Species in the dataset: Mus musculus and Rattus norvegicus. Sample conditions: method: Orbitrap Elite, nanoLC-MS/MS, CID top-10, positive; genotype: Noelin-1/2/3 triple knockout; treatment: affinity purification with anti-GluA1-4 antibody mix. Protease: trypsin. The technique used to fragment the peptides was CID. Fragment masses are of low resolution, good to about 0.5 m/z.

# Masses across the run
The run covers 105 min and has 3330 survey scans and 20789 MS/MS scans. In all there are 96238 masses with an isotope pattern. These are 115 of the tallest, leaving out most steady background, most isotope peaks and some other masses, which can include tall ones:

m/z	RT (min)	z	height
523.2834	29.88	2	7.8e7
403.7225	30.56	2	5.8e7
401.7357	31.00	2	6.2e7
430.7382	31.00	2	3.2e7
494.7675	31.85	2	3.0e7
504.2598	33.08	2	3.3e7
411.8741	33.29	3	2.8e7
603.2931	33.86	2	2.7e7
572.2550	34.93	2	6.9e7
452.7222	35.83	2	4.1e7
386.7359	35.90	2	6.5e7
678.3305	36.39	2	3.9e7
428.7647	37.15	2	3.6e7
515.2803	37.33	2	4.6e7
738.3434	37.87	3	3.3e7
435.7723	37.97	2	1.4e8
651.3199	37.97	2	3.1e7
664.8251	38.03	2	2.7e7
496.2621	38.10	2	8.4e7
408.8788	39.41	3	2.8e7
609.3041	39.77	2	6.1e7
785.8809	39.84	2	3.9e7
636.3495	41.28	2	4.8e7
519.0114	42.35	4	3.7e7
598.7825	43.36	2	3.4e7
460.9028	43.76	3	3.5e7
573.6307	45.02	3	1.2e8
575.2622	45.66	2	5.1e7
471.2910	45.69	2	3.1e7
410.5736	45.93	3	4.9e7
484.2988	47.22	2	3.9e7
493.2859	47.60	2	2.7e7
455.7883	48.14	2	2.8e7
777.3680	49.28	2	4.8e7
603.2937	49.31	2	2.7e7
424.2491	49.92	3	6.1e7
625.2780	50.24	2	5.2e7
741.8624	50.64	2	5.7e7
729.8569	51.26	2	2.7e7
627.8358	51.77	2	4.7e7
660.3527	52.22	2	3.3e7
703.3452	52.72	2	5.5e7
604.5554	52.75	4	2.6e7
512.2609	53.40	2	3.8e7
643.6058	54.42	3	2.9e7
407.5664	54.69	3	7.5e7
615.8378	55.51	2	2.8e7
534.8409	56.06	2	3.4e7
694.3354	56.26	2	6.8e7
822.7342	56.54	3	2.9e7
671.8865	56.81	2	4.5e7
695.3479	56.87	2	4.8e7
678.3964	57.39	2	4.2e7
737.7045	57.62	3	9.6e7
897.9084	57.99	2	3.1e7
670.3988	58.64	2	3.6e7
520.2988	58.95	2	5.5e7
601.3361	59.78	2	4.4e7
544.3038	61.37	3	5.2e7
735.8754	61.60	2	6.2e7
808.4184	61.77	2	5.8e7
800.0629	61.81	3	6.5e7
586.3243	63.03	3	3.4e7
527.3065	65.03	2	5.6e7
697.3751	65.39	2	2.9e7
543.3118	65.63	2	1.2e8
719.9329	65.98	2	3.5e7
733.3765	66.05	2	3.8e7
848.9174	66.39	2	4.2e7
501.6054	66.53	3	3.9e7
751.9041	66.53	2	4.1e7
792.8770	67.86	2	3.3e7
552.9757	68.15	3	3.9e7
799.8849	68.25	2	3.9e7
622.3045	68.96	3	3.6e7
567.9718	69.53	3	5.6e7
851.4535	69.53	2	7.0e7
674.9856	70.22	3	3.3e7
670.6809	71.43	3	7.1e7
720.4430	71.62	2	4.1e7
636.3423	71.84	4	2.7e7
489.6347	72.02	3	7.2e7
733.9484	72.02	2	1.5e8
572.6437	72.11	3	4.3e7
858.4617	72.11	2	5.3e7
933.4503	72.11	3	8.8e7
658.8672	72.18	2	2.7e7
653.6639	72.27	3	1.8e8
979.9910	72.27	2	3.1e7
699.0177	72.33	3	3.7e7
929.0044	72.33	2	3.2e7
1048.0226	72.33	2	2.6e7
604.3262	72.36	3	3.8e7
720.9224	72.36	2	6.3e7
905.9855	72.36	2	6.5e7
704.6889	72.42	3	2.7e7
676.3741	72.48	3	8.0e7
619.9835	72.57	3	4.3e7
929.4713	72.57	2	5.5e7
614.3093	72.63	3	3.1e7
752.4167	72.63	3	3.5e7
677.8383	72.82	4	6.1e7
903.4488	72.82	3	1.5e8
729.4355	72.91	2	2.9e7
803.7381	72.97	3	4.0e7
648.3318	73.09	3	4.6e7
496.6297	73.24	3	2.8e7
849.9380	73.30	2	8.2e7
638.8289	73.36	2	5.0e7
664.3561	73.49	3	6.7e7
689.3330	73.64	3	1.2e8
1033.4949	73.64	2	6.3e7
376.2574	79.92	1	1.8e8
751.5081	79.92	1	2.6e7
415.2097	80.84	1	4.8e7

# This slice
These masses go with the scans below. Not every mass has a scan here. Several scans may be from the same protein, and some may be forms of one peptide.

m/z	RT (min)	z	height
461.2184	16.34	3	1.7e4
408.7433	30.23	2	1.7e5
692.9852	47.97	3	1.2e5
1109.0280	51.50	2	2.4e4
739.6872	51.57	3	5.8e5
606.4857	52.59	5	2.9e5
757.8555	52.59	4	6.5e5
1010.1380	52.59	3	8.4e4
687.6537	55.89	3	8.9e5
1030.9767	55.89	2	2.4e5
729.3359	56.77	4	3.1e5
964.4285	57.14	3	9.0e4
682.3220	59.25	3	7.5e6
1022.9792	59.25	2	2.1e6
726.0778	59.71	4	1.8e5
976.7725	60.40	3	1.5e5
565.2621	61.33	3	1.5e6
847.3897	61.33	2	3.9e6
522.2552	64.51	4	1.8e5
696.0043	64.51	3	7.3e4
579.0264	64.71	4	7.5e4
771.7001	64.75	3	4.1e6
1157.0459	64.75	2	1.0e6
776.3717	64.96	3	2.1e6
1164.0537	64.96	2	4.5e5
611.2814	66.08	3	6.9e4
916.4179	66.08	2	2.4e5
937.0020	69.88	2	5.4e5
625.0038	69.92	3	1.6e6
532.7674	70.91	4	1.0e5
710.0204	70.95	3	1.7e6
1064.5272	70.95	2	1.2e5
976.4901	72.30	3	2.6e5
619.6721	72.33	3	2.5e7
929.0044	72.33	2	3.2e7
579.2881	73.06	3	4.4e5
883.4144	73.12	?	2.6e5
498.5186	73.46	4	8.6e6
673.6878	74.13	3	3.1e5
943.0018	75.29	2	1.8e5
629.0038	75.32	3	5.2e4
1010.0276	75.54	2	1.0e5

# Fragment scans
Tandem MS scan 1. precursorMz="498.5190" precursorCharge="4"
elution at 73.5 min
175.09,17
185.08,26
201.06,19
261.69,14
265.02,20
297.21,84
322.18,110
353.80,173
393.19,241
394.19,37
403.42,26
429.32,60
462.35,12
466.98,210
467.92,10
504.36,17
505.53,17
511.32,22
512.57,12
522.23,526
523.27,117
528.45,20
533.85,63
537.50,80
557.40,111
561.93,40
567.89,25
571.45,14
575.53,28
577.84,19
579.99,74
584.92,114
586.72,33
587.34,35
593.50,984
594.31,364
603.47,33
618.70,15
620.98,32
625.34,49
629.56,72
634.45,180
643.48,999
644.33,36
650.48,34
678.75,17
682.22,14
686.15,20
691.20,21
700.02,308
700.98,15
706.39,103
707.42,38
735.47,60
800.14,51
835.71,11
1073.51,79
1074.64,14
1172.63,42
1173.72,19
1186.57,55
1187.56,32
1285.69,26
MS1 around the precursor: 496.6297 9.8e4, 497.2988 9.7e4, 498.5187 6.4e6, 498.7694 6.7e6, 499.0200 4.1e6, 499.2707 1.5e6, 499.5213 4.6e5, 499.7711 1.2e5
What each peak is: 175.09 [y(1)+ +R] | 322.18 [y(2)+ +F] | 393.19 [y(3)+ +A] | 522.23 [y(4)+ +E] | 297.21 [y(5)++ +A] | 706.39 [y(6)+ +I] | 353.80 [y(6)++] | 403.42 [y(7)++ +V] | 1073.51 [b(10)+] | 537.50 [b(10)++] | 1186.57 [b(11)+ +L] | 1285.69 [b(12)+ +V] | 643.48 [b(12)++] | 700.02 [b(13)++ +I] | 735.47 [b(14)++ +A] | 800.14 [b(15)++ +E] | 584.92 [b(11)-H2O++] | 634.45 [b(12)-H2O++] | 593.50 [b(11)++ or y(5)+] | 394.19 [y(3)+ 13C] | 523.27 [y(4)+ 13C] | 707.42 [y(6)+ 13C] | 1074.64 [b(10)+ 13C] | 1187.56 [b(11)+ 13C]
Possible identities: {"YTSALTHDAILVIAEAFR": "99%"}
Source protein: Glutamate receptor 3 (Gria3, Q9Z2W9)

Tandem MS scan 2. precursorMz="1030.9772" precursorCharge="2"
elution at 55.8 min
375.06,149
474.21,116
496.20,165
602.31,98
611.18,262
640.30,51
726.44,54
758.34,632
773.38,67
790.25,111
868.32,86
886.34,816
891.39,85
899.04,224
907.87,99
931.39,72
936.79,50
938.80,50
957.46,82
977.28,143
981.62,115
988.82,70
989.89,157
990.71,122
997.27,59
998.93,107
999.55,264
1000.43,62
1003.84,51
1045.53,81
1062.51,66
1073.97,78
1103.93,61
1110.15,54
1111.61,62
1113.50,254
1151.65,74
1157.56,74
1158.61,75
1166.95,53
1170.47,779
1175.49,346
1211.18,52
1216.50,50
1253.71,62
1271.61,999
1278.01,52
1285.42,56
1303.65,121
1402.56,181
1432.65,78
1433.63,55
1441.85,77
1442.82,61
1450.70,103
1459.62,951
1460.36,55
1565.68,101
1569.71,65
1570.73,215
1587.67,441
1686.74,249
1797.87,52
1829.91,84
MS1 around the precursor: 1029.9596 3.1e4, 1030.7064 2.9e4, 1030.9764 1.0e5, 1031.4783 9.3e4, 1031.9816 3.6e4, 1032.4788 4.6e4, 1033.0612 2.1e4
What each peak is: 496.20 [y(4)+] | 611.18 [y(5)+ +D] | 758.34 [y(6)+ +F] | 886.34 [y(7)+ +Q] | 999.55 [y(8)+ +I] | 1113.50 [y(9)+ +N] | 1170.47 [y(10)+ +G] | 1271.61 [y(11)+ +T] | 1402.56 [y(12)+ +M] | 1459.62 [y(13)+ +G] | 1587.67 [y(14)+ +Q] | 1686.74 [y(15)+ +V] | 907.87 [y(16)++ +Q] | 957.46 [y(17)++ +V] | 375.06 [b(3)+ +M[+15.9949]VQ] | 474.21 [b(4)+ +V] | 602.31 [b(5)+ +Q] | 790.25 [b(7)+ +GM] | 891.39 [b(8)+ +T] | 1062.51 [b(10)+ +GN] | 1175.49 [b(11)+ +I] | 1303.65 [b(12)+ +Q] | 1450.70 [b(13)+ +F] | 1565.68 [b(14)+ +D] | 1829.91 [b(16)+ +TY] | 868.32 [y(7)-H2O+] | 1569.71 [y(14)-H2O+] | 1570.73 [y(14)-NH3+] | 1797.87 [y(16)-NH3+] | 899.04 [y(16)-H2O++] | 773.38 [b(7)-NH3+] | 931.39 [b(9)-NH3+] | 1045.53 [b(10)-NH3+] | 1157.56 [b(11)-H2O+] | 1158.61 [b(11)-NH3+] | 1285.42 [b(12)-H2O+] | 1432.65 [b(13)-H2O+] | 1000.43 [y(8)+ 13C]
Possible identities: {"M[+15.9949]VQVQGMTGNIQFDTYGR": "99%"}
Source protein: Glutamate receptor 3 (Gria3, Q9Z2W9)

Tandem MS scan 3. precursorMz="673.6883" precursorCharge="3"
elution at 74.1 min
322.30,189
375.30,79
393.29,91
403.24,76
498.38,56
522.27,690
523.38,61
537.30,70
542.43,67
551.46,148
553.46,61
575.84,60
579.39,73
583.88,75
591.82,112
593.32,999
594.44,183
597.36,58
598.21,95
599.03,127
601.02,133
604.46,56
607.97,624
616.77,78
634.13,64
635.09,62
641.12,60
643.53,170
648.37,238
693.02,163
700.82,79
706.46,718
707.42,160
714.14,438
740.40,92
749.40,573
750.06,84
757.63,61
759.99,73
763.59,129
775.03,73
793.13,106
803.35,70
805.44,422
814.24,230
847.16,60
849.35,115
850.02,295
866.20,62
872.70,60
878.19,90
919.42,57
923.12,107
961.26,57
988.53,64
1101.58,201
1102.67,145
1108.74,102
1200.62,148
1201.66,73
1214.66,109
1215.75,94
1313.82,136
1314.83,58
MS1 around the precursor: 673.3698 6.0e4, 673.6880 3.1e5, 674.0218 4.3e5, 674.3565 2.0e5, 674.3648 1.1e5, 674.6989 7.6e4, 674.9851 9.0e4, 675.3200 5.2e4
What each peak is: 322.30 [y(2)+ +FR] | 393.29 [y(3)+ +A] | 522.27 [y(4)+ +E] | 593.32 [y(5)+ +A] | 706.46 [y(6)+ +I] | 805.44 [y(7)+ +V] | 403.24 [y(7)++] | 878.19 [y(16)++] | 988.53 [b(9)+] | 1101.58 [b(10)+ +I] | 551.46 [b(10)++] | 1214.66 [b(11)+ +L] | 607.97 [b(11)++] | 1313.82 [b(12)+ +V] | 714.14 [b(13)++ +I] | 749.40 [b(14)++ +A] | 814.24 [b(15)++ +E] | 849.35 [b(16)++ +A] | 923.12 [b(17)++ +F] | 375.30 [y(3)-H2O+] | 542.43 [b(10)-H2O++] | 599.03 [b(11)-H2O++] | 740.40 [b(14)-H2O++] | 648.37 [b(12)-H2O++ or b(6)-NH3+] | 523.38 [y(4)+ 13C] | 594.44 [y(5)+ 13C] | 707.42 [y(6)+ 13C] | 1215.75 [b(11)+ 13C] | 1314.83 [b(12)+ 13C]
Possible identities: {"YTS[+27.9949]ALTHDAILVIAEAFR": "40%", "YTSALT[+27.9949]HDAILVIAEAFR": "20%", "[+27.9949]-YTSALTHDAILVIAEAFR": "15%", "YT[+27.9949]SALTHDAILVIAEAFR": "5%"}
The doubt is over which residue is modified.
Source protein: Glutamate receptor 3 (Gria3, Q9Z2W9)

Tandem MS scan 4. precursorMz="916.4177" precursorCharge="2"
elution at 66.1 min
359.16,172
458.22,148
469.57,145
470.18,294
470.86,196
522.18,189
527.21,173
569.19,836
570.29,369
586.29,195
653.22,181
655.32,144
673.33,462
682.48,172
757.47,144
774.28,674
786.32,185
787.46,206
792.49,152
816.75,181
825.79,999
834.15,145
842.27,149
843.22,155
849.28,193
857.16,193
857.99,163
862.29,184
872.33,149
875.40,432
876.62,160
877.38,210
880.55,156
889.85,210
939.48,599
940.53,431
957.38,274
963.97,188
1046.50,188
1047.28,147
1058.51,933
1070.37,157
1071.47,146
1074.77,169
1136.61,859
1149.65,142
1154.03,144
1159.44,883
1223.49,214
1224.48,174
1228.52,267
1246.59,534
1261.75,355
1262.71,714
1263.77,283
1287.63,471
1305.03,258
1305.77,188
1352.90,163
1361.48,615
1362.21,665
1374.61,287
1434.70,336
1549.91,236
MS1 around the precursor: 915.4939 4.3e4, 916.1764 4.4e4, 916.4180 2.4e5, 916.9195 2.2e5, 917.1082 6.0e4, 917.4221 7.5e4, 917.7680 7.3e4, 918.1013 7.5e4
What each peak is: 673.33 [y(5)+] | 786.32 [y(6)+ +I] | 957.38 [y(8)+ +GN] | 1058.51 [y(9)+ +T] | 1246.59 [y(11)+ +GM] | 1374.61 [y(12)+ +Q] | 359.16 [b(3)+ +MVQ] | 458.22 [b(4)+ +V] | 586.29 [b(5)+ +Q] | 774.28 [b(7)+ +GM] | 875.40 [b(8)+ +T] | 1046.50 [b(10)+ +GN] | 1159.44 [b(11)+ +I] | 1287.63 [b(12)+ +Q] | 1434.70 [b(13)+ +F] | 527.21 [y(4)-H2O+] | 655.32 [y(5)-H2O+] | 1228.52 [y(11)-H2O+] | 569.19 [b(5)-NH3+] | 757.47 [b(7)-NH3+] | 570.29 [b(5)-NH3+ 13C]
Possible identities: {"MVQVQGMTGNIQFDTY": "99%"}
Source protein: Glutamate receptor 3 (Gria3, Q9Z2W9)

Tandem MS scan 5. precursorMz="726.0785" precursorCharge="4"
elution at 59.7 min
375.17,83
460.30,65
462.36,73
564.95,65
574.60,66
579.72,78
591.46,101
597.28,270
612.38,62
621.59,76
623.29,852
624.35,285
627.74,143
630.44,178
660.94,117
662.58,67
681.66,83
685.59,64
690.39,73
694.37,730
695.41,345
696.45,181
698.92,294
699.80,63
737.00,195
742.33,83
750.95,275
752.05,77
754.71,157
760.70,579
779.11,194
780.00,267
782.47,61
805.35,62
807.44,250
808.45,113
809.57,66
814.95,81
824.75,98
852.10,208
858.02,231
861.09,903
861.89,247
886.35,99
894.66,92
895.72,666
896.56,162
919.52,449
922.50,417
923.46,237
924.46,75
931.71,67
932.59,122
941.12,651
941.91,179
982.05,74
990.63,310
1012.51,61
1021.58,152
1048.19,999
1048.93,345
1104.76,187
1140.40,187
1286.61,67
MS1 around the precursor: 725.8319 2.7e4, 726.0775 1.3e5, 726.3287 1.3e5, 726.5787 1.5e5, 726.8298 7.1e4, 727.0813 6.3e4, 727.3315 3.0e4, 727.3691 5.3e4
What each peak is: 460.30 [y(4)+] | 694.37 [y(6)+ +AY] | 807.44 [y(7)+ +L] | 922.50 [y(8)+ +D] | 1021.58 [y(9)+ +V] | 591.46 [y(10)++ +C[+57.0215]] | 750.95 [b(12)++] | 861.09 [b(14)++ +GY] | 941.12 [b(15)++ +C[+57.0215]] | 627.74 [b(15)+++] | 990.63 [b(16)++ +V] | 1048.19 [b(17)++ +D] | 1104.76 [b(18)++ +L] | 737.00 [b(18)+++] | 814.95 [b(20)+++ +AY] | 858.02 [b(21)+++ +E] | 895.72 [b(22)+++ +I] | 919.52 [b(23)+++ +A] | 623.29 [b(5)+ or y(5)+] | 760.70 [y(19)+++ or b(19)+++] | 1140.40 [y(19)++ or b(19)++] | 695.41 [y(6)+ 13C] | 808.45 [y(7)+ 13C]
Possible identities: {"N[+0.9840]HEQLEGNERYEGYC[+57.0215]VDLAYEIAK": "40%", "NHEQLEGN[+0.9840]ERYEGYC[+57.0215]VDLAYEIAK": "35%", "NHEQ[+0.9840]LEGNERYEGYC[+57.0215]VDLAYEIAK": "15%"}
The doubt is over which residue is modified.
Source protein: Glutamate receptor 3 (Gria3, Q9Z2W9)

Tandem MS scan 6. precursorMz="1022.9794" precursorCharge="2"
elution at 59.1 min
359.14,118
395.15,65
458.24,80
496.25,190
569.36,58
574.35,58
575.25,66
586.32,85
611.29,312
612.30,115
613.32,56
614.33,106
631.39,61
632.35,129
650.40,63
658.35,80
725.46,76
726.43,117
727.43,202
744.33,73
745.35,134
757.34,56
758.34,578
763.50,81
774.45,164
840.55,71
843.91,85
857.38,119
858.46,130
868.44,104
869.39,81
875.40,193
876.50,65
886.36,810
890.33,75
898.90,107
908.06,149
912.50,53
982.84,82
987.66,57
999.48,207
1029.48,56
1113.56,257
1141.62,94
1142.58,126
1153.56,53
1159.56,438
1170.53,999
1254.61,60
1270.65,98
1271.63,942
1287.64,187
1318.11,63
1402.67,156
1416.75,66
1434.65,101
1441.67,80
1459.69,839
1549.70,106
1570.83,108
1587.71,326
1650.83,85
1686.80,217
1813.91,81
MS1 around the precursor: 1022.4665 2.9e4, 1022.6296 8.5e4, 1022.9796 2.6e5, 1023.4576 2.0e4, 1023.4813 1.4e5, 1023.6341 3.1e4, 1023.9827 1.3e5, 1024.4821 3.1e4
Compared with scan 2, this peptide measures about 16.00 Da lighter. The peaks in common include that scan's y(9)+, y(10)+, y(11)+, y(12)+, y(13)+, y(14)+, y(15)+ and y(16)++. Shifted by that mass: scan 2's b(3)+ to 359.14, b(4)+ to 458.24, b(5)+ to 586.32, b(7)+ to 774.45, b(8)+ to 875.40.
What each peak is: 395.15 [y(3)+ +YGR] | 496.25 [y(4)+ +T] | 611.29 [y(5)+ +D] | 758.34 [y(6)+ +F] | 886.36 [y(7)+ +Q] | 999.48 [y(8)+ +I] | 1113.56 [y(9)+ +N] | 1170.53 [y(10)+ +G] | 1271.63 [y(11)+ +T] | 1402.67 [y(12)+ +M] | 1459.69 [y(13)+ +G] | 1587.71 [y(14)+ +Q] | 1686.80 [y(15)+ +V] | 843.91 [y(15)++] | 908.06 [y(16)++ +Q] | 359.14 [b(3)+ +MVQ] | 458.24 [b(4)+ +V] | 586.32 [b(5)+ +Q] | 774.45 [b(7)+ +GM] | 875.40 [b(8)+ +T] | 1159.56 [b(11)+ +GNI] | 1287.64 [b(12)+ +Q] | 1434.65 [b(13)+ +F] | 1549.70 [b(14)+ +D] | 1650.83 [b(15)+ +T] | 1813.91 [b(16)+ +Y] | 868.44 [y(7)-H2O+] | 1153.56 [y(10)-NH3+] | 1254.61 [y(11)-NH3+] | 1441.67 [y(13)-H2O+] | 898.90 [y(16)-H2O++] | 569.36 [b(5)-NH3+] | 757.34 [b(7)-NH3+] | 857.38 [b(8)-H2O+] | 858.46 [b(8)-NH3+] | 1029.48 [b(10)-NH3+] | 1141.62 [b(11)-H2O+] | 1142.58 [b(11)-NH3+] | 1270.65 [b(12)-NH3+] | 1416.75 [b(13)-H2O+] | 612.30 [y(5)+ 13C] | 876.50 [b(8)+ 13C]
Possible identities: {"MVQVQGMTGNIQFDTYGR": "99%"}
Source protein: Glutamate receptor 3 (Gria3, Q9Z2W9)

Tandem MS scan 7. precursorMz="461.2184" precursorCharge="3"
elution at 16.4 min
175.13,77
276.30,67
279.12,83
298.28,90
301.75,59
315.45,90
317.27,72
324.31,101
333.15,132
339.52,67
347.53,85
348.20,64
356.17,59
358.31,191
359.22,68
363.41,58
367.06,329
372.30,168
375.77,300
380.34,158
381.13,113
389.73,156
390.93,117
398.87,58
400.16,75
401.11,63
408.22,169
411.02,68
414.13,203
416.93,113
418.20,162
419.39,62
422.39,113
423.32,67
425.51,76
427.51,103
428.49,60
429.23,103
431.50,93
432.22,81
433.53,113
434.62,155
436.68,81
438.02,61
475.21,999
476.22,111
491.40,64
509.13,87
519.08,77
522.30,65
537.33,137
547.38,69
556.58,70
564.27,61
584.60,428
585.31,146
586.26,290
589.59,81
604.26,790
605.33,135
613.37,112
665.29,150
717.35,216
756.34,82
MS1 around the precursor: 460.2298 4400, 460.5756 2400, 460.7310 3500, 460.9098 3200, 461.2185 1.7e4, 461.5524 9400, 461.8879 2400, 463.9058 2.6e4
What each peak is: 175.13 [y(1)+ +R] | 418.20 [y(3)+ +NE] | 475.21 [y(4)+ +G] | 717.35 [y(6)+ +LE] | 613.37 [y(10)++] | 408.22 [b(3)+ +K[+27.9949]NH] | 537.33 [b(4)+ +E] | 665.29 [b(5)+ +Q] | 333.15 [b(5)++] | 389.73 [b(6)++ +L] | 400.16 [y(3)-H2O+] | 324.31 [b(5)-H2O++] | 604.26 [y(5)+ or b(10)++] | 419.39 [y(3)+ 13C] | 476.22 [y(4)+ 13C]
Possible identities: {"K[+27.9949]NHEQLEGNER": "55%", "[+27.9949]-KNHEQLEGNER": "30%"}
The doubt is over which residue is modified.
Source protein: Glutamate receptor 3 (Gria3, Q9Z2W9)

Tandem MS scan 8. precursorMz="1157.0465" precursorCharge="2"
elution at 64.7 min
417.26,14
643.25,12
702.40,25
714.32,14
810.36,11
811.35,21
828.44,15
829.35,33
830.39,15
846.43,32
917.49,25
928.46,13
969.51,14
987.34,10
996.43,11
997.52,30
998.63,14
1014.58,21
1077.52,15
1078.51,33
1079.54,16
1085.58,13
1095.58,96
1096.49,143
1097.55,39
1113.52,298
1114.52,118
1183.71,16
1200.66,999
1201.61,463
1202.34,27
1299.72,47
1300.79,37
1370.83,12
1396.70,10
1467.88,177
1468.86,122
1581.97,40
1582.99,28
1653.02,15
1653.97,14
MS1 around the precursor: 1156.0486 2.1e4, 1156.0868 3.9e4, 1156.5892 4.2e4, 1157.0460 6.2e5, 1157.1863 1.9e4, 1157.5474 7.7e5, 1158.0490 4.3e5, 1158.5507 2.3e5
What each peak is: 417.26 [y(3)+ +IER] | 702.40 [y(6)+ +GID] | 917.49 [y(8)+ +SQ] | 1200.66 [y(10)+ +PW] | 1299.72 [y(11)+ +V] | 1467.88 [y(13)+ +PA] | 1581.97 [y(14)+ +N] | 846.43 [b(9)+] | 1014.58 [b(11)+ +PA] | 1113.52 [b(12)+ +V] | 1396.70 [b(14)+ +PW] | 714.32 [b(8)-H2O+] | 829.35 [b(9)-NH3+] | 996.43 [b(11)-H2O+] | 997.52 [b(11)-NH3+] | 1095.58 [b(12)-H2O+] | 1096.49 [b(12)-NH3+] | 998.63 [b(11)-NH3+ 13C] | 1097.55 [b(12)-NH3+ 13C] | 1114.52 [b(12)+ 13C] | 1201.61 [y(10)+ 13C] | 1300.79 [y(11)+ 13C] | 1468.86 [y(13)+ 13C] | 1582.99 [y(14)+ 13C]
Possible identities: {"GSAGDC[+57.0215]LANPAVPWSQGIDIER": "90%"}
Source protein: Glutamate receptor 3 (Gria3, Q9Z2W9)

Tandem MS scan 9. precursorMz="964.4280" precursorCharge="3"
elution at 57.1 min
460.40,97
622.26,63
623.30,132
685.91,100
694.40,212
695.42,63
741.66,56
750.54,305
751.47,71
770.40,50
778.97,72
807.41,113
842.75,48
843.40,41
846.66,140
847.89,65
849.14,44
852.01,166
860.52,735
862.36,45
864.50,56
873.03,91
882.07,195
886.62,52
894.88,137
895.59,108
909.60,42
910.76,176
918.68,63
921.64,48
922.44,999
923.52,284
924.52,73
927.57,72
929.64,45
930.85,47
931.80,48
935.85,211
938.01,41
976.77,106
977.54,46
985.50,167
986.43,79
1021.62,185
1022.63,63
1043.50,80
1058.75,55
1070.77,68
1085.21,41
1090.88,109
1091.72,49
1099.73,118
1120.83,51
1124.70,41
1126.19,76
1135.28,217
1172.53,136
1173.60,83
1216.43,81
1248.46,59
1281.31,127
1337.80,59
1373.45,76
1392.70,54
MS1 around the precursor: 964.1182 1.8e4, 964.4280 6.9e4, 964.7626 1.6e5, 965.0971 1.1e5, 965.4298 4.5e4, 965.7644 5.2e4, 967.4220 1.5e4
What each peak is: 460.40 [y(4)+] | 623.30 [y(5)+ +Y] | 694.40 [y(6)+ +A] | 807.41 [y(7)+ +L] | 1021.62 [y(9)+ +VD] | 1172.53 [y(10)+ +C[+47.9847]] | 1392.70 [y(12)+ +GY] | 622.26 [b(5)+] | 685.91 [b(11)++] | 750.54 [b(12)++ +E] | 778.97 [b(13)++ +G] | 860.52 [b(14)++ +Y] | 935.85 [b(15)++ +C[+47.9847]] | 1099.73 [b(18)++ +VDL] | 1216.43 [b(20)++ +AY] | 1281.31 [b(21)++ +E] | 1337.80 [b(22)++ +I] | 922.44 [y(8)+ or b(8)+] | 985.50 [y(16)++ or b(16)++] | 1135.28 [b(19)++ or y(19)++] | 695.42 [y(6)+ 13C] | 1022.63 [y(9)+ 13C] | 1173.60 [y(10)+ 13C]
Possible identities: {"NHEQLEGNERYEGYC[+47.9847]VDLAYEIAK": "90%"}
Source protein: Glutamate receptor 3 (Gria3, Q9Z2W9)

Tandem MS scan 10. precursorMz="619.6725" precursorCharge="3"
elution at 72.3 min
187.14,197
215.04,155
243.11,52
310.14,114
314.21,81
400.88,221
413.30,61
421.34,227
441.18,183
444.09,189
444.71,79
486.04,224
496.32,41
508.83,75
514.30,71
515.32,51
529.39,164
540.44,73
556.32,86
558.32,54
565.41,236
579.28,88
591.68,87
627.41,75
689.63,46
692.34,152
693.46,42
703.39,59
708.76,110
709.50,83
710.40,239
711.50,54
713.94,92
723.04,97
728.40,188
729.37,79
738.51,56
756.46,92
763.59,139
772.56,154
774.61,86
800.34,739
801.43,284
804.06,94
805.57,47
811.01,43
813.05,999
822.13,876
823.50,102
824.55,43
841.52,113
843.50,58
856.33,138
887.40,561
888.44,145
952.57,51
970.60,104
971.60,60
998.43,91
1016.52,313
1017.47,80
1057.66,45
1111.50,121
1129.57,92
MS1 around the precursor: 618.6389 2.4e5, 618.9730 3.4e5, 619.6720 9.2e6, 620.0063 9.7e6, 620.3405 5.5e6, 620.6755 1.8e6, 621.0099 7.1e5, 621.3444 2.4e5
What each peak is: 310.14 [y(2)+ +YK] | 441.18 [y(3)+ +M] | 703.39 [y(5)+ +YV] | 800.34 [y(6)+ +P] | 400.88 [y(6)++] | 887.40 [y(7)+ +S] | 1016.52 [y(8)+ +E] | 508.83 [y(8)++] | 1129.57 [y(9)+ +L] | 565.41 [y(9)++] | 723.04 [y(12)++ +TTI] | 772.56 [y(13)++ +V] | 822.13 [y(14)++ +V] | 215.04 [b(2)+ +TI] | 314.21 [b(3)+ +V] | 413.30 [b(4)+ +V] | 514.30 [b(5)+ +T] | 728.40 [b(7)+ +TI] | 841.52 [b(8)+ +L] | 421.34 [b(8)++] | 970.60 [b(9)+ +E] | 486.04 [b(9)++] | 1057.66 [b(10)+ +S] | 529.39 [b(10)++] | 708.76 [b(13)++ +PYV] | 774.61 [b(14)++ +M] | 998.43 [y(8)-H2O+] | 1111.50 [y(9)-H2O+] | 556.32 [y(9)-H2O++] | 713.94 [y(12)-H2O++] | 813.05 [y(14)-H2O++] | 496.32 [b(5)-H2O+] | 710.40 [b(7)-H2O+] | 823.50 [b(8)-H2O+] | 952.57 [b(9)-H2O+] | 187.14 [a(2)+] | 711.50 [b(7)-H2O+ 13C] | 729.37 [b(7)+ 13C] | 801.43 [y(6)+ 13C] | 824.55 [b(8)-H2O+ 13C] | 888.44 [y(7)+ 13C] | 971.60 [b(9)+ 13C] | 1017.47 [y(8)+ 13C]
Possible identities: {"TIVVTTILESPYVMYK": "99%"}
Source protein: Glutamate receptor 3 (Gria3, Q9Z2W9)

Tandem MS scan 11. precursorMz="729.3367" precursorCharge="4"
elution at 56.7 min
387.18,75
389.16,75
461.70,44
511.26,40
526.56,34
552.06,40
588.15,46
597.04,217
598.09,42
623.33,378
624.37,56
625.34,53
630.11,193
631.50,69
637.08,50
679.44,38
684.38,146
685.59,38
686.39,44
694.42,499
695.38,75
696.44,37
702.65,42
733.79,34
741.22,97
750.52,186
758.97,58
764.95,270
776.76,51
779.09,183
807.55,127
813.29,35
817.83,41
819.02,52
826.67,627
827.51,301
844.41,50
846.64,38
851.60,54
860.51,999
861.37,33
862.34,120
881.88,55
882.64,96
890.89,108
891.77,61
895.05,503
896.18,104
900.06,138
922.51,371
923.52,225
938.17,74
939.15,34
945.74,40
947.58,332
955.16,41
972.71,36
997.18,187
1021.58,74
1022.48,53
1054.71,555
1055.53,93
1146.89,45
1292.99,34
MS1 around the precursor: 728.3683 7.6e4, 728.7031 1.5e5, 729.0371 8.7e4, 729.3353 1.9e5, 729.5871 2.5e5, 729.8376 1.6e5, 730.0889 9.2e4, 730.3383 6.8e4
Compared with scan 9, this peptide measures about 23.06 Da heavier. The peaks in common include that scan's b(12)++, b(13)++, b(14)++, y(5)+, y(6)+, y(7)+ and y(9)+. Shifted by that mass, divided by the ion's charge: scan 9's b(15)++ to 947.58.
What each peak is: 623.33 [y(5)+] | 694.42 [y(6)+ +A] | 807.55 [y(7)+ +L] | 922.51 [y(8)+ +D] | 1021.58 [y(9)+ +V] | 750.52 [b(12)++] | 779.09 [b(13)++ +G] | 860.51 [b(14)++ +Y] | 947.58 [b(15)++ +C[+71.0371]] | 1054.71 [b(17)++ +VD] | 862.34 [b(21)+++] | 900.06 [b(22)+++ +I] | 741.22 [b(18)+++ or b(12)-H2O++] | 997.18 [y(16)++ or b(16)++] | 624.37 [y(5)+ 13C] | 695.38 [y(6)+ 13C] | 923.52 [y(8)+ 13C] | 1022.48 [y(9)+ 13C]
Possible identities: {"NHEQLEGNERYEGYC[+71.0371]VDLAYEIAK": "75%"}
Source protein: Glutamate receptor 3 (Gria3, Q9Z2W9), if the peptide is right

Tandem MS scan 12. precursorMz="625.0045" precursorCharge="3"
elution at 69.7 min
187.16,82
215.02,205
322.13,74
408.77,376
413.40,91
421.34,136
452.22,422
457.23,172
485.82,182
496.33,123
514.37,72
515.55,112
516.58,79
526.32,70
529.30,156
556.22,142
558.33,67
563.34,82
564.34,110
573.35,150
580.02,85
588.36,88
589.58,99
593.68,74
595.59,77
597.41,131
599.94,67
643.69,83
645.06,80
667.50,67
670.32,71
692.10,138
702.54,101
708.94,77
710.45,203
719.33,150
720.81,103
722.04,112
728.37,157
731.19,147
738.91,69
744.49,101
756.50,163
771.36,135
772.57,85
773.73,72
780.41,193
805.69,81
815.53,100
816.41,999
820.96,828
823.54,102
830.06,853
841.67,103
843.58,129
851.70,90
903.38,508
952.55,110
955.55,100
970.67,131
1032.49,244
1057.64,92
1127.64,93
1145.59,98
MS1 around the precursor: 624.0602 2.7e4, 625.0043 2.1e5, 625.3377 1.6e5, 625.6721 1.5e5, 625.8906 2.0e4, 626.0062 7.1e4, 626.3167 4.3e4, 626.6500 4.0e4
Relative to scan 10, the neutral mass is about 16.00 Da heavier. The peaks in common include scan 10's b(7)+, b(8)+, b(8)++, b(9)+, b(9)++, b(10)+, b(10)++ and b(13)++. Shifted by that mass, divided by the ion's charge: scan 10's y(3)+ to 457.23, y(5)+ to 719.33, y(6)+ to 816.41, y(6)++ to 408.77, y(7)+ to 903.38.
What each peak is: 457.23 [y(3)+ +M[+15.9949]YK] | 556.22 [y(4)+ +V] | 719.33 [y(5)+ +Y] | 816.41 [y(6)+ +P] | 408.77 [y(6)++] | 903.38 [y(7)+ +S] | 452.22 [y(7)++] | 1032.49 [y(8)+ +E] | 1145.59 [y(9)+ +L] | 573.35 [y(9)++] | 731.19 [y(12)++ +TTI] | 780.41 [y(13)++ +V] | 830.06 [y(14)++ +V] | 215.02 [b(2)+ +TI] | 413.40 [b(4)+ +VV] | 514.37 [b(5)+ +T] | 728.37 [b(7)+ +TI] | 841.67 [b(8)+ +L] | 421.34 [b(8)++] | 970.67 [b(9)+ +E] | 485.82 [b(9)++] | 1057.64 [b(10)+ +S] | 529.30 [b(10)++] | 708.94 [b(13)++ +PYV] | 722.04 [y(12)-H2O++] | 820.96 [y(14)-H2O++] | 496.33 [b(5)-H2O+] | 597.41 [b(6)-H2O+] | 710.45 [b(7)-H2O+] | 823.54 [b(8)-H2O+] | 952.55 [b(9)-H2O+] | 187.16 [a(2)+]
Possible identities: {"TIVVTTILESPYVM[+15.9949]YK": "99%"}
Source protein: Glutamate receptor 3 (Gria3, Q9Z2W9)

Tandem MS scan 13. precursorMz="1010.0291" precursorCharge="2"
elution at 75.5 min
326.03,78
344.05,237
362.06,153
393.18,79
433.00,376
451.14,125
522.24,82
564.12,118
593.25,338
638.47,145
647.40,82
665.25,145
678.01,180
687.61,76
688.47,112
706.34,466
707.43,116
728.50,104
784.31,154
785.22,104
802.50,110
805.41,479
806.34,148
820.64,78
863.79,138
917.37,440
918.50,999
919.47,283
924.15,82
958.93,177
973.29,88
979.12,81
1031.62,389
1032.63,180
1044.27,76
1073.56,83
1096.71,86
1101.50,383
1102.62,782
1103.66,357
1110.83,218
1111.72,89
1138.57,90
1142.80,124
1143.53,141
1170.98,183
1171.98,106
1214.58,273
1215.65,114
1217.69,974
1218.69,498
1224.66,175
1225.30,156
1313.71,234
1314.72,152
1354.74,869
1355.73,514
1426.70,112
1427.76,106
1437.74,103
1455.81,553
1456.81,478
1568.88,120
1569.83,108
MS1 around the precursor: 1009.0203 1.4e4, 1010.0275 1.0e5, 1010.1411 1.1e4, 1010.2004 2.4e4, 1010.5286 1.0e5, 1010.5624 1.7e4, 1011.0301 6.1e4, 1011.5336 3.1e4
Compared with scan 1, the neutral mass is about 28.00 Da heavier. The peaks in common include scan 1's y(3)+, y(4)+ and y(6)+. Moved by the same mass: scan 1's b(10)+ to 1101.50, b(11)+ to 1214.58, b(12)+ to 1313.71.
What each peak is: 393.18 [y(3)+ +AFR] | 522.24 [y(4)+ +E] | 593.25 [y(5)+ +A] | 706.34 [y(6)+ +I] | 805.41 [y(7)+ +V] | 918.50 [y(8)+ +L] | 1031.62 [y(9)+ +I] | 1102.62 [y(10)+ +A] | 1217.69 [y(11)+ +D] | 1354.74 [y(12)+ +H] | 678.01 [y(12)++] | 1455.81 [y(13)+ +T] | 728.50 [y(13)++] | 1568.88 [y(14)+ +L] | 820.64 [y(15)++ +A] | 451.14 [b(4)+] | 564.12 [b(5)+ +L] | 665.25 [b(6)+ +T] | 917.37 [b(8)+ +HD] | 1101.50 [b(10)+ +AI] | 1214.58 [b(11)+ +L] | 1313.71 [b(12)+ +V] | 1426.70 [b(13)+ +I] | 1437.74 [y(13)-H2O+] | 362.06 [b(3)-H2O+] | 647.40 [b(6)-H2O+] | 784.31 [b(7)-H2O+] | 707.43 [y(6)+ 13C] | 806.34 [y(7)+ 13C] | 919.47 [y(8)+ 13C] | 1032.63 [y(9)+ 13C] | 1103.66 [y(10)+ 13C] | 1215.65 [b(11)+ 13C] | 1218.69 [y(11)+ 13C] | 1314.72 [b(12)+ 13C] | 1355.73 [y(12)+ 13C] | 1427.76 [b(13)+ 13C] | 1456.81 [y(13)+ 13C] | 1569.83 [y(14)+ 13C]
Possible identities: {"[+27.9949]-YTSALTHDAILVIAEAFR": "65%", "YT[+27.9949]SALTHDAILVIAEAFR": "20%"}
The doubt is over which residue is modified.
Source protein: Glutamate receptor 3 (Gria3, Q9Z2W9)

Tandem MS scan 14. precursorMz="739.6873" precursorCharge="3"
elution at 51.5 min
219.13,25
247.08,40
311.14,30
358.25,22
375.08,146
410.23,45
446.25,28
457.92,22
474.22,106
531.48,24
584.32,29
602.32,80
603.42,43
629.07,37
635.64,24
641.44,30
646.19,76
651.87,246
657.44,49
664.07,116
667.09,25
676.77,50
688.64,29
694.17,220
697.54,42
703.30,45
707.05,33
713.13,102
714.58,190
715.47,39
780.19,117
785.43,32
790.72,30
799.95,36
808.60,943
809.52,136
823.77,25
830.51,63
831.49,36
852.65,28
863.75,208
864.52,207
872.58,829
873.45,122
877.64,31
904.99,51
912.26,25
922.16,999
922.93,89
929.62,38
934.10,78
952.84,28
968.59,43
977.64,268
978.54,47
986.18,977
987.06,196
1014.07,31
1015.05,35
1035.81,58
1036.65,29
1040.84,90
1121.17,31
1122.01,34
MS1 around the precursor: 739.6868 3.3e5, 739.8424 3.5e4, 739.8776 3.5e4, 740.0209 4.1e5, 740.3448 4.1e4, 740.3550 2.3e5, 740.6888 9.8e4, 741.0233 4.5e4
Relative to scan 2, this peptide measures about 156.10 Da heavier. Recurring here: scan 2's b(3)+, b(4)+ and b(5)+. Shifted by that mass, divided by the ion's charge: scan 2's y(16)++ to 986.18 (y(17)++ here).
What each peak is: 664.07 [y(11)++] | 714.58 [y(12)++ +T] | 780.19 [y(13)++ +M] | 808.60 [y(14)++ +G] | 872.58 [y(15)++ +Q] | 922.16 [y(16)++ +V] | 986.18 [y(17)++ +Q] | 247.08 [b(2)+ +M[+15.9949]V] | 375.08 [b(3)+ +Q] | 474.22 [b(4)+ +V] | 602.32 [b(5)+ +Q] | 584.32 [b(5)-H2O+] | 219.13 [a(2)+]
Possible identities: {"M[+15.9949]VQVQGMTGNIQFDTYGRR": "99%"}
Source protein: Glutamate receptor 3 (Gria3, Q9Z2W9)

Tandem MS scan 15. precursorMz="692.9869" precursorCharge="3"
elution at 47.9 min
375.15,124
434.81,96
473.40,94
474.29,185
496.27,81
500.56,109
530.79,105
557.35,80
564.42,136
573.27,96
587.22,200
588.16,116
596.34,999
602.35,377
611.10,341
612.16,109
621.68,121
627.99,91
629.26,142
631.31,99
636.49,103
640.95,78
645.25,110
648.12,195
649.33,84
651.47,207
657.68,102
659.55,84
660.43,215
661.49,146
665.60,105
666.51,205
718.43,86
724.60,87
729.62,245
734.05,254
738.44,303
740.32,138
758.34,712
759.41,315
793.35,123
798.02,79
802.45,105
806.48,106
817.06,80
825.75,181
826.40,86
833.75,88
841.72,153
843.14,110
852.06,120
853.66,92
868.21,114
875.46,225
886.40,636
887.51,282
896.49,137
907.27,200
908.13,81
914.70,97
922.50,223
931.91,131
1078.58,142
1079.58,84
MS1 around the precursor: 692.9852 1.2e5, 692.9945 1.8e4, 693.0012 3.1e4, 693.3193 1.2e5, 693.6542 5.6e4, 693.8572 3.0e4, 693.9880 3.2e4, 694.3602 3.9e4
Against scan 2, the neutral mass is about 16.00 Da heavier. Shared peaks include scan 2's b(3)+, b(4)+, b(5)+, y(4)+, y(5)+, y(6)+ and y(7)+. Moved by the same mass: scan 2's b(7)+ to 806.48, b(10)+ to 1078.58.
What each peak is: 496.27 [y(4)+] | 611.10 [y(5)+ +D] | 758.34 [y(6)+ +F] | 886.40 [y(7)+ +Q] | 557.35 [y(9)++ +NI] | 636.49 [y(11)++ +TG] | 738.44 [y(13)++ +GM[+15.9949]] | 802.45 [y(14)++ +Q] | 852.06 [y(15)++ +V] | 375.15 [b(3)+ +M[+15.9949]VQ] | 474.29 [b(4)+ +V] | 602.35 [b(5)+ +Q] | 806.48 [b(7)+ +GM[+15.9949]] | 1078.58 [b(10)+ +TGN] | 596.34 [b(11)++ +I] | 660.43 [b(12)++ +Q] | 734.05 [b(13)++ +F] | 740.32 [y(6)-H2O+] | 612.16 [y(5)+ 13C] | 759.41 [y(6)+ 13C] | 887.51 [y(7)+ 13C] | 1079.58 [b(10)+ 13C]
Possible identities: {"M[+15.9949]VQVQGM[+15.9949]TGNIQFDTYGR": "99%"}
Source protein: Glutamate receptor 3 (Gria3, Q9Z2W9)

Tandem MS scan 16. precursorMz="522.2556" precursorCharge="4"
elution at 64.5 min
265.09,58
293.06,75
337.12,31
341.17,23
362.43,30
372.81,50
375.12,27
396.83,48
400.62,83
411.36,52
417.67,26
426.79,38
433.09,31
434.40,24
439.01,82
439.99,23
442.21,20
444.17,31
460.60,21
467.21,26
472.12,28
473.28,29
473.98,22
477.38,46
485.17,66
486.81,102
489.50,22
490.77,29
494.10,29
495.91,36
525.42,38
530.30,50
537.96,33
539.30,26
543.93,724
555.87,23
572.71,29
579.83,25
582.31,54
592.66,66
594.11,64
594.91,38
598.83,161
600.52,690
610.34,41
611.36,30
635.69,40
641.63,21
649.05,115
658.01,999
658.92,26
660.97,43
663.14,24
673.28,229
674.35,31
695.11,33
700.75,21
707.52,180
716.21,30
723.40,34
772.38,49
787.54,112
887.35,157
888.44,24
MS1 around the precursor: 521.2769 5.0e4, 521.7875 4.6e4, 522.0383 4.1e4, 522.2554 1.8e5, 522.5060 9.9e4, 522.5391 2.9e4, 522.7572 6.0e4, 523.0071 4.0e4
What each peak is: 411.36 [y(3)+ +HVR] | 539.30 [y(4)+ +K] | 610.34 [y(5)+ +A] | 543.93 [y(9)++] | 600.52 [y(10)++ +L] | 400.62 [y(10)+++] | 658.01 [y(11)++ +D] | 439.01 [y(11)+++] | 707.52 [y(12)++ +V] | 787.54 [y(13)++ +C[+57.0215]] | 598.83 [y(15)+++ +GY] | 293.06 [b(2)+ +YE] | 673.28 [b(5)+ +GYC[+57.0215]] | 772.38 [b(6)+ +V] | 887.35 [b(7)+ +D] | 649.05 [y(11)-H2O++] | 674.35 [b(5)+ 13C] | 888.44 [b(7)+ 13C]
Possible identities: {"YEGYC[+57.0215]VDLAYEIAKHVR": "99%"}
Source protein: Glutamate receptor 3 (Gria3, Q9Z2W9)

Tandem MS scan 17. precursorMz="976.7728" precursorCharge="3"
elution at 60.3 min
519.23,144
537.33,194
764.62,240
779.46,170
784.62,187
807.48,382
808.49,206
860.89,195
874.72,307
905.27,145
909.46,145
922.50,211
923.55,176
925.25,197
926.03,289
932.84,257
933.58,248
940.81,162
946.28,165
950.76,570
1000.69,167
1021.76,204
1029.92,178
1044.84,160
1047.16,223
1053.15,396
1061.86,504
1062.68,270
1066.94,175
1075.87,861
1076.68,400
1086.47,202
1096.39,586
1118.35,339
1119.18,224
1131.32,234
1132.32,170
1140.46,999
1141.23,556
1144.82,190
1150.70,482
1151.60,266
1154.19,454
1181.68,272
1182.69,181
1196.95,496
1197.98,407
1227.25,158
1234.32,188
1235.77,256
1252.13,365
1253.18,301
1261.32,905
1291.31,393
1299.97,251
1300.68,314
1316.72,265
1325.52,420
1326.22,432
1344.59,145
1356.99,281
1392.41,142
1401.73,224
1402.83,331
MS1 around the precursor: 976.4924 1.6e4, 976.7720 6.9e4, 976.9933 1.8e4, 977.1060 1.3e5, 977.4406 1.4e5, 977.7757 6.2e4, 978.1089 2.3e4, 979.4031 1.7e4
Against scan 9, this peptide measures about 37.03 Da heavier. Shared peaks include that scan's y(7)+ and y(9)+. Shifted by that mass, divided by the ion's charge: that scan's b(18)++ to 1118.35, b(21)++ to 1299.97.
What each peak is: 807.48 [y(7)+] | 922.50 [y(8)+ +D] | 1021.76 [y(9)+ +V] | 1181.68 [y(10)+ +C[+57.0215]] | 1344.59 [y(11)+ +Y] | 1401.73 [y(12)+ +G] | 1047.16 [y(17)++] | 1075.87 [y(18)++ +G] | 1140.46 [y(19)++ +E] | 1196.95 [y(20)++ +L] | 1325.52 [y(22)++ +EQ] | 537.33 [b(4)+] | 779.46 [b(6)+ +LE] | 764.62 [b(12)++] | 874.72 [b(14)++ +GY] | 1061.86 [b(17)++ +C[+57.0215]VD] | 1118.35 [b(18)++ +L] | 1299.97 [b(21)++ +AYE] | 519.23 [b(4)-H2O+] | 808.49 [y(7)+ 13C] | 1182.69 [y(10)+ 13C]
Possible identities: {"[+27.9949]-NHEQLEGNERYEGYC[+57.0215]VDLAYEIAK": "80%"}
Source protein: Glutamate receptor 3 (Gria3, Q9Z2W9), if the peptide is right

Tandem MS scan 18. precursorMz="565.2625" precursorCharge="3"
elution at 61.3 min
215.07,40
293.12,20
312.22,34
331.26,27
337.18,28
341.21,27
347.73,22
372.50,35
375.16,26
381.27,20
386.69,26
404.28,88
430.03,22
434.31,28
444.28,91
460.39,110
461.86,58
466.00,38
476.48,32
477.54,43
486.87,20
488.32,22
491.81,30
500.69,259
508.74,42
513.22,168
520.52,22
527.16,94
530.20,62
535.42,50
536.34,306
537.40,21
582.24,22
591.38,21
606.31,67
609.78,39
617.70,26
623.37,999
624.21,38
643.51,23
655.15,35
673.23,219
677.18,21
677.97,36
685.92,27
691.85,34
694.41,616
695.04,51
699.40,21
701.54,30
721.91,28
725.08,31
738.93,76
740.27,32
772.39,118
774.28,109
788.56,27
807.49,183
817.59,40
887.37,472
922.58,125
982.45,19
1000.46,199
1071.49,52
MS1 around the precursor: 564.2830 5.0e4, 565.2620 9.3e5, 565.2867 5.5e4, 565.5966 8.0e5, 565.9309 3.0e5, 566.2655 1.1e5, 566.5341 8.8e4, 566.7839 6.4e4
Relative to scan 16, this peptide measures about 392.23 Da lighter. Recurring here: that scan's b(2)+, b(5)+, b(6)+ and b(7)+. Moved by the same mass, divided by the ion's charge: scan 16's y(9)++ to 347.73 (y(6)++ here), y(10)++ to 404.28 (y(7)++ here), y(11)++ to 461.86 (y(8)++ here), y(13)++ to 591.38 (y(10)++ here).
What each peak is: 331.26 [y(3)+ +IAK] | 460.39 [y(4)+ +E] | 623.37 [y(5)+ +Y] | 312.22 [y(5)++] | 694.41 [y(6)+ +A] | 347.73 [y(6)++] | 807.49 [y(7)+ +L] | 404.28 [y(7)++] | 922.58 [y(8)+ +D] | 461.86 [y(8)++] | 591.38 [y(10)++ +C[+57.0215]V] | 701.54 [y(12)++ +GY] | 293.12 [b(2)+ +YE] | 513.22 [b(4)+ +GY] | 673.23 [b(5)+ +C[+57.0215]] | 772.39 [b(6)+ +V] | 887.37 [b(7)+ +D] | 444.28 [b(7)++] | 1000.46 [b(8)+ +L] | 500.69 [b(8)++] | 1071.49 [b(9)+ +A] | 536.34 [b(9)++] | 738.93 [b(12)++ +YEI] | 774.28 [b(13)++ +A] | 606.31 [y(5)-NH3+] | 982.45 [b(8)-H2O+] | 527.16 [b(9)-H2O++] | 624.21 [y(5)+ 13C]
Possible identities: {"YEGYC[+57.0215]VDLAYEIAK": "99%"}
Source protein: Glutamate receptor 3 (Gria3, Q9Z2W9)

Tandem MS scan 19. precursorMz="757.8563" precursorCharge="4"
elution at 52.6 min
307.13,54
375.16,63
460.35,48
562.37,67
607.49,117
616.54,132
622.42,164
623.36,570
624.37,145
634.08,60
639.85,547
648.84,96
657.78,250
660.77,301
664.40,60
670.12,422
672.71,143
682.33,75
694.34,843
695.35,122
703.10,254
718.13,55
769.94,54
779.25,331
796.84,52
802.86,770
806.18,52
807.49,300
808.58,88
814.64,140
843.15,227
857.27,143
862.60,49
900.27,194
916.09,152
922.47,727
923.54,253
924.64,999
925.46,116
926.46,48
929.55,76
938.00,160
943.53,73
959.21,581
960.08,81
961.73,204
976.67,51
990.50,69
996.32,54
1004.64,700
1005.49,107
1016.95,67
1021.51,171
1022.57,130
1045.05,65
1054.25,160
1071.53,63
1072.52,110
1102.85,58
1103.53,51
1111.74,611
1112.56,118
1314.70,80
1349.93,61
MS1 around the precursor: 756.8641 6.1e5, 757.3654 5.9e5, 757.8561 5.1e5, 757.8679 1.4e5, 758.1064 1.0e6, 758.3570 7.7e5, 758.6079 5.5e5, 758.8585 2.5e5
Against scan 18, this peptide measures about 1334.63 Da heavier. Recurring here: that scan's y(4)+, y(5)+, y(6)+, y(7)+ and y(8)+. Shifted by that mass, divided by the ion's charge: scan 18's b(7)++ to 1111.74 (b(18)++ here).
What each peak is: 460.35 [y(4)+] | 623.36 [y(5)+ +Y] | 694.34 [y(6)+ +A] | 807.49 [y(7)+ +L] | 922.47 [y(8)+ +D] | 1021.51 [y(9)+ +V] | 660.77 [y(16)+++] | 929.55 [y(23)+++] | 814.64 [b(13)++] | 843.15 [b(14)++ +G] | 924.64 [b(15)++ +Y] | 1004.64 [b(16)++ +C[+57.0215]] | 670.12 [b(16)+++] | 1054.25 [b(17)++ +V] | 703.10 [b(17)+++] | 1111.74 [b(18)++ +D] | 779.25 [b(19)+++ +L] | 802.86 [b(20)+++ +A] | 857.27 [b(21)+++ +Y] | 900.27 [b(22)+++ +E] | 938.00 [b(23)+++ +I] | 1045.05 [b(17)-H2O++] | 624.37 [y(5)+ 13C] | 695.35 [y(6)+ 13C] | 808.58 [y(7)+ 13C] | 923.54 [y(8)+ 13C] | 1022.57 [y(9)+ 13C]
Possible identities: {"KNHEQLEGNERYEGYC[+57.0215]VDLAYEIAK": "99%"}
Source protein: Glutamate receptor 3 (Gria3, Q9Z2W9)

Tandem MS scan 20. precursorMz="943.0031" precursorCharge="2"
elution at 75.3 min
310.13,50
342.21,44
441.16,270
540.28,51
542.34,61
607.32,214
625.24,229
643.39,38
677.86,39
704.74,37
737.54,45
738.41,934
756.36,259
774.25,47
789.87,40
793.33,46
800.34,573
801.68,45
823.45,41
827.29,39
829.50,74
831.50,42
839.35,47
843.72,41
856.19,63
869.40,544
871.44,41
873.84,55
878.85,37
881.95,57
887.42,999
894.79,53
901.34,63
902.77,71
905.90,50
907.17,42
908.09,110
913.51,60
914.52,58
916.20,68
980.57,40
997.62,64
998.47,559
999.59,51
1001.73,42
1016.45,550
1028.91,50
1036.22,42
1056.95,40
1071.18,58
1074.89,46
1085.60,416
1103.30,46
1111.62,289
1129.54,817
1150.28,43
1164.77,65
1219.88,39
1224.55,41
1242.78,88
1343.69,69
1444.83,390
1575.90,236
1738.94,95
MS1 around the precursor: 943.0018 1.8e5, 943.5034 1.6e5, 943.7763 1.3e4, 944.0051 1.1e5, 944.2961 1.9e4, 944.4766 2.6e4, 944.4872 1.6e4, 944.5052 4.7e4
Relative to scan 10, the neutral mass is about 28.00 Da heavier. Recurring here: that scan's y(2)+, y(6)+, y(7)+, y(8)+ and y(9)+. Shifted by that mass: that scan's b(3)+ to 342.21, b(5)+ to 542.34, b(7)+ to 756.36, b(8)+ to 869.40, b(9)+ to 998.47.
What each peak is: 310.13 [y(2)+ +YK] | 540.28 [y(4)+ +VM] | 800.34 [y(6)+ +PY] | 887.42 [y(7)+ +S] | 1016.45 [y(8)+ +E] | 1129.54 [y(9)+ +L] | 1242.78 [y(10)+ +I] | 1343.69 [y(11)+ +T] | 342.21 [b(3)+ +[+27.9949]-TIV] | 542.34 [b(5)+ +VT] | 643.39 [b(6)+ +T] | 756.36 [b(7)+ +I] | 869.40 [b(8)+ +L] | 998.47 [b(9)+ +E] | 1085.60 [b(10)+ +S] | 1575.90 [b(14)+] | 1738.94 [b(15)+ +Y] | 1111.62 [y(9)-H2O+] | 1224.55 [y(10)-H2O+] | 625.24 [b(6)-H2O+] | 738.41 [b(7)-H2O+] | 980.57 [b(9)-H2O+] | 1164.77 [b(11)-H2O+] | 441.16 [y(3)+ or b(4)+] | 1444.83 [y(12)+ or b(13)+] | 999.59 [b(9)+ 13C]
Possible identities: {"[+27.9949]-TIVVTTILESPYVMYK": "85%", "T[+27.9949]IVVTTILESPYVMYK": "5%"}
The doubt is over which residue is modified.
Source protein: Glutamate receptor 3 (Gria3, Q9Z2W9)

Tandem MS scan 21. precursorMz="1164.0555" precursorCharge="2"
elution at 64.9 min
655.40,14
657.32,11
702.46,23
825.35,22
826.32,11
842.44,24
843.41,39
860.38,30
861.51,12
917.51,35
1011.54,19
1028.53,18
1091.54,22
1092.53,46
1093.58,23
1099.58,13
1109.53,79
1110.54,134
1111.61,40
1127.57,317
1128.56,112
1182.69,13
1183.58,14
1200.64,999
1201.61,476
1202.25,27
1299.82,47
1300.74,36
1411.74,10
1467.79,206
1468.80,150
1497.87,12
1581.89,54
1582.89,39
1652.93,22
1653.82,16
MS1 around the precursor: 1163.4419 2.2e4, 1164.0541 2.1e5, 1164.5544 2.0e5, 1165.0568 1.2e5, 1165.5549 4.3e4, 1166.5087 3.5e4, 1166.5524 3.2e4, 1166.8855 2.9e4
What each peak is: 702.46 [y(6)+] | 917.51 [y(8)+ +SQ] | 1200.64 [y(10)+ +PW] | 1299.82 [y(11)+ +V] | 1467.79 [y(13)+ +PA] | 1581.89 [y(14)+ +N] | 1652.93 [y(15)+ +A] | 860.38 [b(9)+] | 1028.53 [b(11)+ +PA] | 1127.57 [b(12)+ +V] | 1182.69 [y(10)-H2O+] | 1183.58 [y(10)-NH3+] | 657.32 [b(7)-H2O+] | 842.44 [b(9)-H2O+] | 843.41 [b(9)-NH3+] | 1109.53 [b(12)-H2O+] | 1110.54 [b(12)-NH3+] | 861.51 [b(9)+ 13C] | 1111.61 [b(12)-NH3+ 13C] | 1128.56 [b(12)+ 13C] | 1201.61 [y(10)+ 13C] | 1300.74 [y(11)+ 13C] | 1468.80 [y(13)+ 13C] | 1582.89 [y(14)+ 13C] | 1653.82 [y(15)+ 13C]
Possible identities: {"GSAGDC[+71.0371]LANPAVPWSQGIDIER": "35%"}
Source protein: Glutamate receptor 3 (Gria3, Q9Z2W9), if the peptide is right

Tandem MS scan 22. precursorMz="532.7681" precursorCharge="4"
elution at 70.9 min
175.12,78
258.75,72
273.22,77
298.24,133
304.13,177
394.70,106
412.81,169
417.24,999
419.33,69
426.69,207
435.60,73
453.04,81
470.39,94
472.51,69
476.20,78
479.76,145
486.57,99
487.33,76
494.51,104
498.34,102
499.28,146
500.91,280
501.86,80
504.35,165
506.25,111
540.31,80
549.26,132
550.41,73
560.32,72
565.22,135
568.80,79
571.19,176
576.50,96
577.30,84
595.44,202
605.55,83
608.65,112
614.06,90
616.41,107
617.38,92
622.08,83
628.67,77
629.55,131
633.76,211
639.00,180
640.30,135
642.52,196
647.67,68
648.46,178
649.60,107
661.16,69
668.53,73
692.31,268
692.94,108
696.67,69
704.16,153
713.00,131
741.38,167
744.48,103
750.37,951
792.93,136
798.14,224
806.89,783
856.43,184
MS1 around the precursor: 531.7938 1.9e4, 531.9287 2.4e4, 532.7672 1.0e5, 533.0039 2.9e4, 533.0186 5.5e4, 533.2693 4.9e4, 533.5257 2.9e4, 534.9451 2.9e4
What each peak is: 175.12 [y(1)+ +R] | 304.13 [y(2)+ +E] | 417.24 [y(3)+ +L] | 258.75 [y(4)++ +V] | 629.55 [y(5)+ +I] | 744.48 [y(6)+ +D] | 639.00 [y(11)++] | 426.69 [b(7)++] | 540.31 [b(9)++ +NL] | 568.80 [b(10)++ +G] | 642.52 [b(11)++ +F] | 692.94 [b(12)++ +T] | 750.37 [b(13)++ +D] | 806.89 [b(14)++ +I] | 856.43 [b(15)++ +V] | 498.34 [y(4)-H2O+] | 499.28 [y(4)-NH3+]
Possible identities: {"GYHYM[+15.9949]LANLGFTDIVLER": "99%"}
Source protein: Glutamate receptor 3 (Gria3, Q9Z2W9)

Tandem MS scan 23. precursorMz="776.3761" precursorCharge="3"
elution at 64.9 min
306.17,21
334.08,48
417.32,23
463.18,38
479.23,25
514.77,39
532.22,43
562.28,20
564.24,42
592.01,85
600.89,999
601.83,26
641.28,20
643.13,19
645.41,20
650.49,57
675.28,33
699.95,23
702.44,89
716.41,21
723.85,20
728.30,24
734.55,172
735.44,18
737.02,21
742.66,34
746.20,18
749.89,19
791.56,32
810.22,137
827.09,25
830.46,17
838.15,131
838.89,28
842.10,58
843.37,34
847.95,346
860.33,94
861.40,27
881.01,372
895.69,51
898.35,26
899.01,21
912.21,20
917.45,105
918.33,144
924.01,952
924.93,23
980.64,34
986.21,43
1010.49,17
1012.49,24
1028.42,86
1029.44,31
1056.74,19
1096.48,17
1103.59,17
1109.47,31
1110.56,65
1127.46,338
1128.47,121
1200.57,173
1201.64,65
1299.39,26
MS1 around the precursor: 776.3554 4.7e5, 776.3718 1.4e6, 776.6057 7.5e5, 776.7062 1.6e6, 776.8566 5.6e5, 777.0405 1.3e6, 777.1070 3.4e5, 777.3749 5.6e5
What each peak is: no ion series assigned
Possible identities: no reliable match

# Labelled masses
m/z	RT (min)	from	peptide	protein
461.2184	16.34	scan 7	K[+27.9949]NHEQLEGNER (site uncertain)	Gria3
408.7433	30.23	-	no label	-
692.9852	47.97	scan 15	M[+15.9949]VQVQGM[+15.9949]TGNIQFDTYGR	Gria3
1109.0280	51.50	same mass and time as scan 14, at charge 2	M[+15.9949]VQVQGMTGNIQFDTYGRR	Gria3
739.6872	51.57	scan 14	M[+15.9949]VQVQGMTGNIQFDTYGRR	Gria3
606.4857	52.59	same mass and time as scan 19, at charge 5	KNHEQLEGNERYEGYC[+57.0215]VDLAYEIAK	Gria3
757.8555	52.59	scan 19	KNHEQLEGNERYEGYC[+57.0215]VDLAYEIAK	Gria3
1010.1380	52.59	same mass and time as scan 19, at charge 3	KNHEQLEGNERYEGYC[+57.0215]VDLAYEIAK	Gria3
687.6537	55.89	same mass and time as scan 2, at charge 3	M[+15.9949]VQVQGMTGNIQFDTYGR	Gria3
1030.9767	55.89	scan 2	M[+15.9949]VQVQGMTGNIQFDTYGR	Gria3
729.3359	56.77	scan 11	NHEQLEGNERYEGYC[+71.0371]VDLAYEIAK (uncertain)	Gria3, if the peptide is right
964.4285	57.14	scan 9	NHEQLEGNERYEGYC[+47.9847]VDLAYEIAK	Gria3
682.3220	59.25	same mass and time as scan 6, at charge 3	MVQVQGMTGNIQFDTYGR	Gria3
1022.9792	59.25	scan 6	MVQVQGMTGNIQFDTYGR	Gria3
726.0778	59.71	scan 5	N[+0.9840]HEQLEGNERYEGYC[+57.0215]VDLAYEIAK (site uncertain)	Gria3
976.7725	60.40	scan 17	[+27.9949]-NHEQLEGNERYEGYC[+57.0215]VDLAYEIAK (uncertain)	Gria3, if the peptide is right
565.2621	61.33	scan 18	YEGYC[+57.0215]VDLAYEIAK	Gria3
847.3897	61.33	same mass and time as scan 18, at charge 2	YEGYC[+57.0215]VDLAYEIAK	Gria3
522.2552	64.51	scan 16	YEGYC[+57.0215]VDLAYEIAKHVR	Gria3
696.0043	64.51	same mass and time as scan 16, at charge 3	YEGYC[+57.0215]VDLAYEIAKHVR	Gria3
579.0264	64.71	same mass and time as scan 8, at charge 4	GSAGDC[+57.0215]LANPAVPWSQGIDIER	Gria3
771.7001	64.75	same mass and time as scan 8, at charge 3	GSAGDC[+57.0215]LANPAVPWSQGIDIER	Gria3
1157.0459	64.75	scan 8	GSAGDC[+57.0215]LANPAVPWSQGIDIER	Gria3
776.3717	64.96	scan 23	no label	-
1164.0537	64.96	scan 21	GSAGDC[+71.0371]LANPAVPWSQGIDIER (only a guess)	Gria3, if the peptide is right
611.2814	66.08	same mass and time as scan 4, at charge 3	MVQVQGMTGNIQFDTY	Gria3
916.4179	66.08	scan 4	MVQVQGMTGNIQFDTY	Gria3
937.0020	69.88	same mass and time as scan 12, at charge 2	TIVVTTILESPYVM[+15.9949]YK	Gria3
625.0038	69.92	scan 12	TIVVTTILESPYVM[+15.9949]YK	Gria3
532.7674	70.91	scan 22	GYHYM[+15.9949]LANLGFTDIVLER	Gria3
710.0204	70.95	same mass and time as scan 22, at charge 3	GYHYM[+15.9949]LANLGFTDIVLER	Gria3
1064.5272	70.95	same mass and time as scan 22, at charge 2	GYHYM[+15.9949]LANLGFTDIVLER	Gria3
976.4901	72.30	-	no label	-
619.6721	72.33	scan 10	TIVVTTILESPYVMYK	Gria3
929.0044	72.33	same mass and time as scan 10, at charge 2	TIVVTTILESPYVMYK	Gria3
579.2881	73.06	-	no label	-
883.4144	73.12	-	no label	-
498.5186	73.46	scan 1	YTSALTHDAILVIAEAFR	Gria3
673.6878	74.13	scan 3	YTS[+27.9949]ALTHDAILVIAEAFR (site uncertain)	Gria3
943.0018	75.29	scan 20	[+27.9949]-TIVVTTILESPYVMYK (site uncertain)	Gria3
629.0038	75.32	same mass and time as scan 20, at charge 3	[+27.9949]-TIVVTTILESPYVMYK (site uncertain)	Gria3
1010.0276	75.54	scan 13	[+27.9949]-YTSALTHDAILVIAEAFR (site uncertain)	Gria3

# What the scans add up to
- Scans 1, 2, 3, 4, 5, 6, 7, 8, 9, 10, 12, 13, 14, 15, 16, 18, 19, 20 and 22: 12 peptides of Glutamate receptor 3 (Gria3, Q9Z2W9). These scans cover residues 236-253, 299-316, 329-350, 354-372 and 418-461 of its 888 residues. Scans 11, 17 and 21 may belong here too.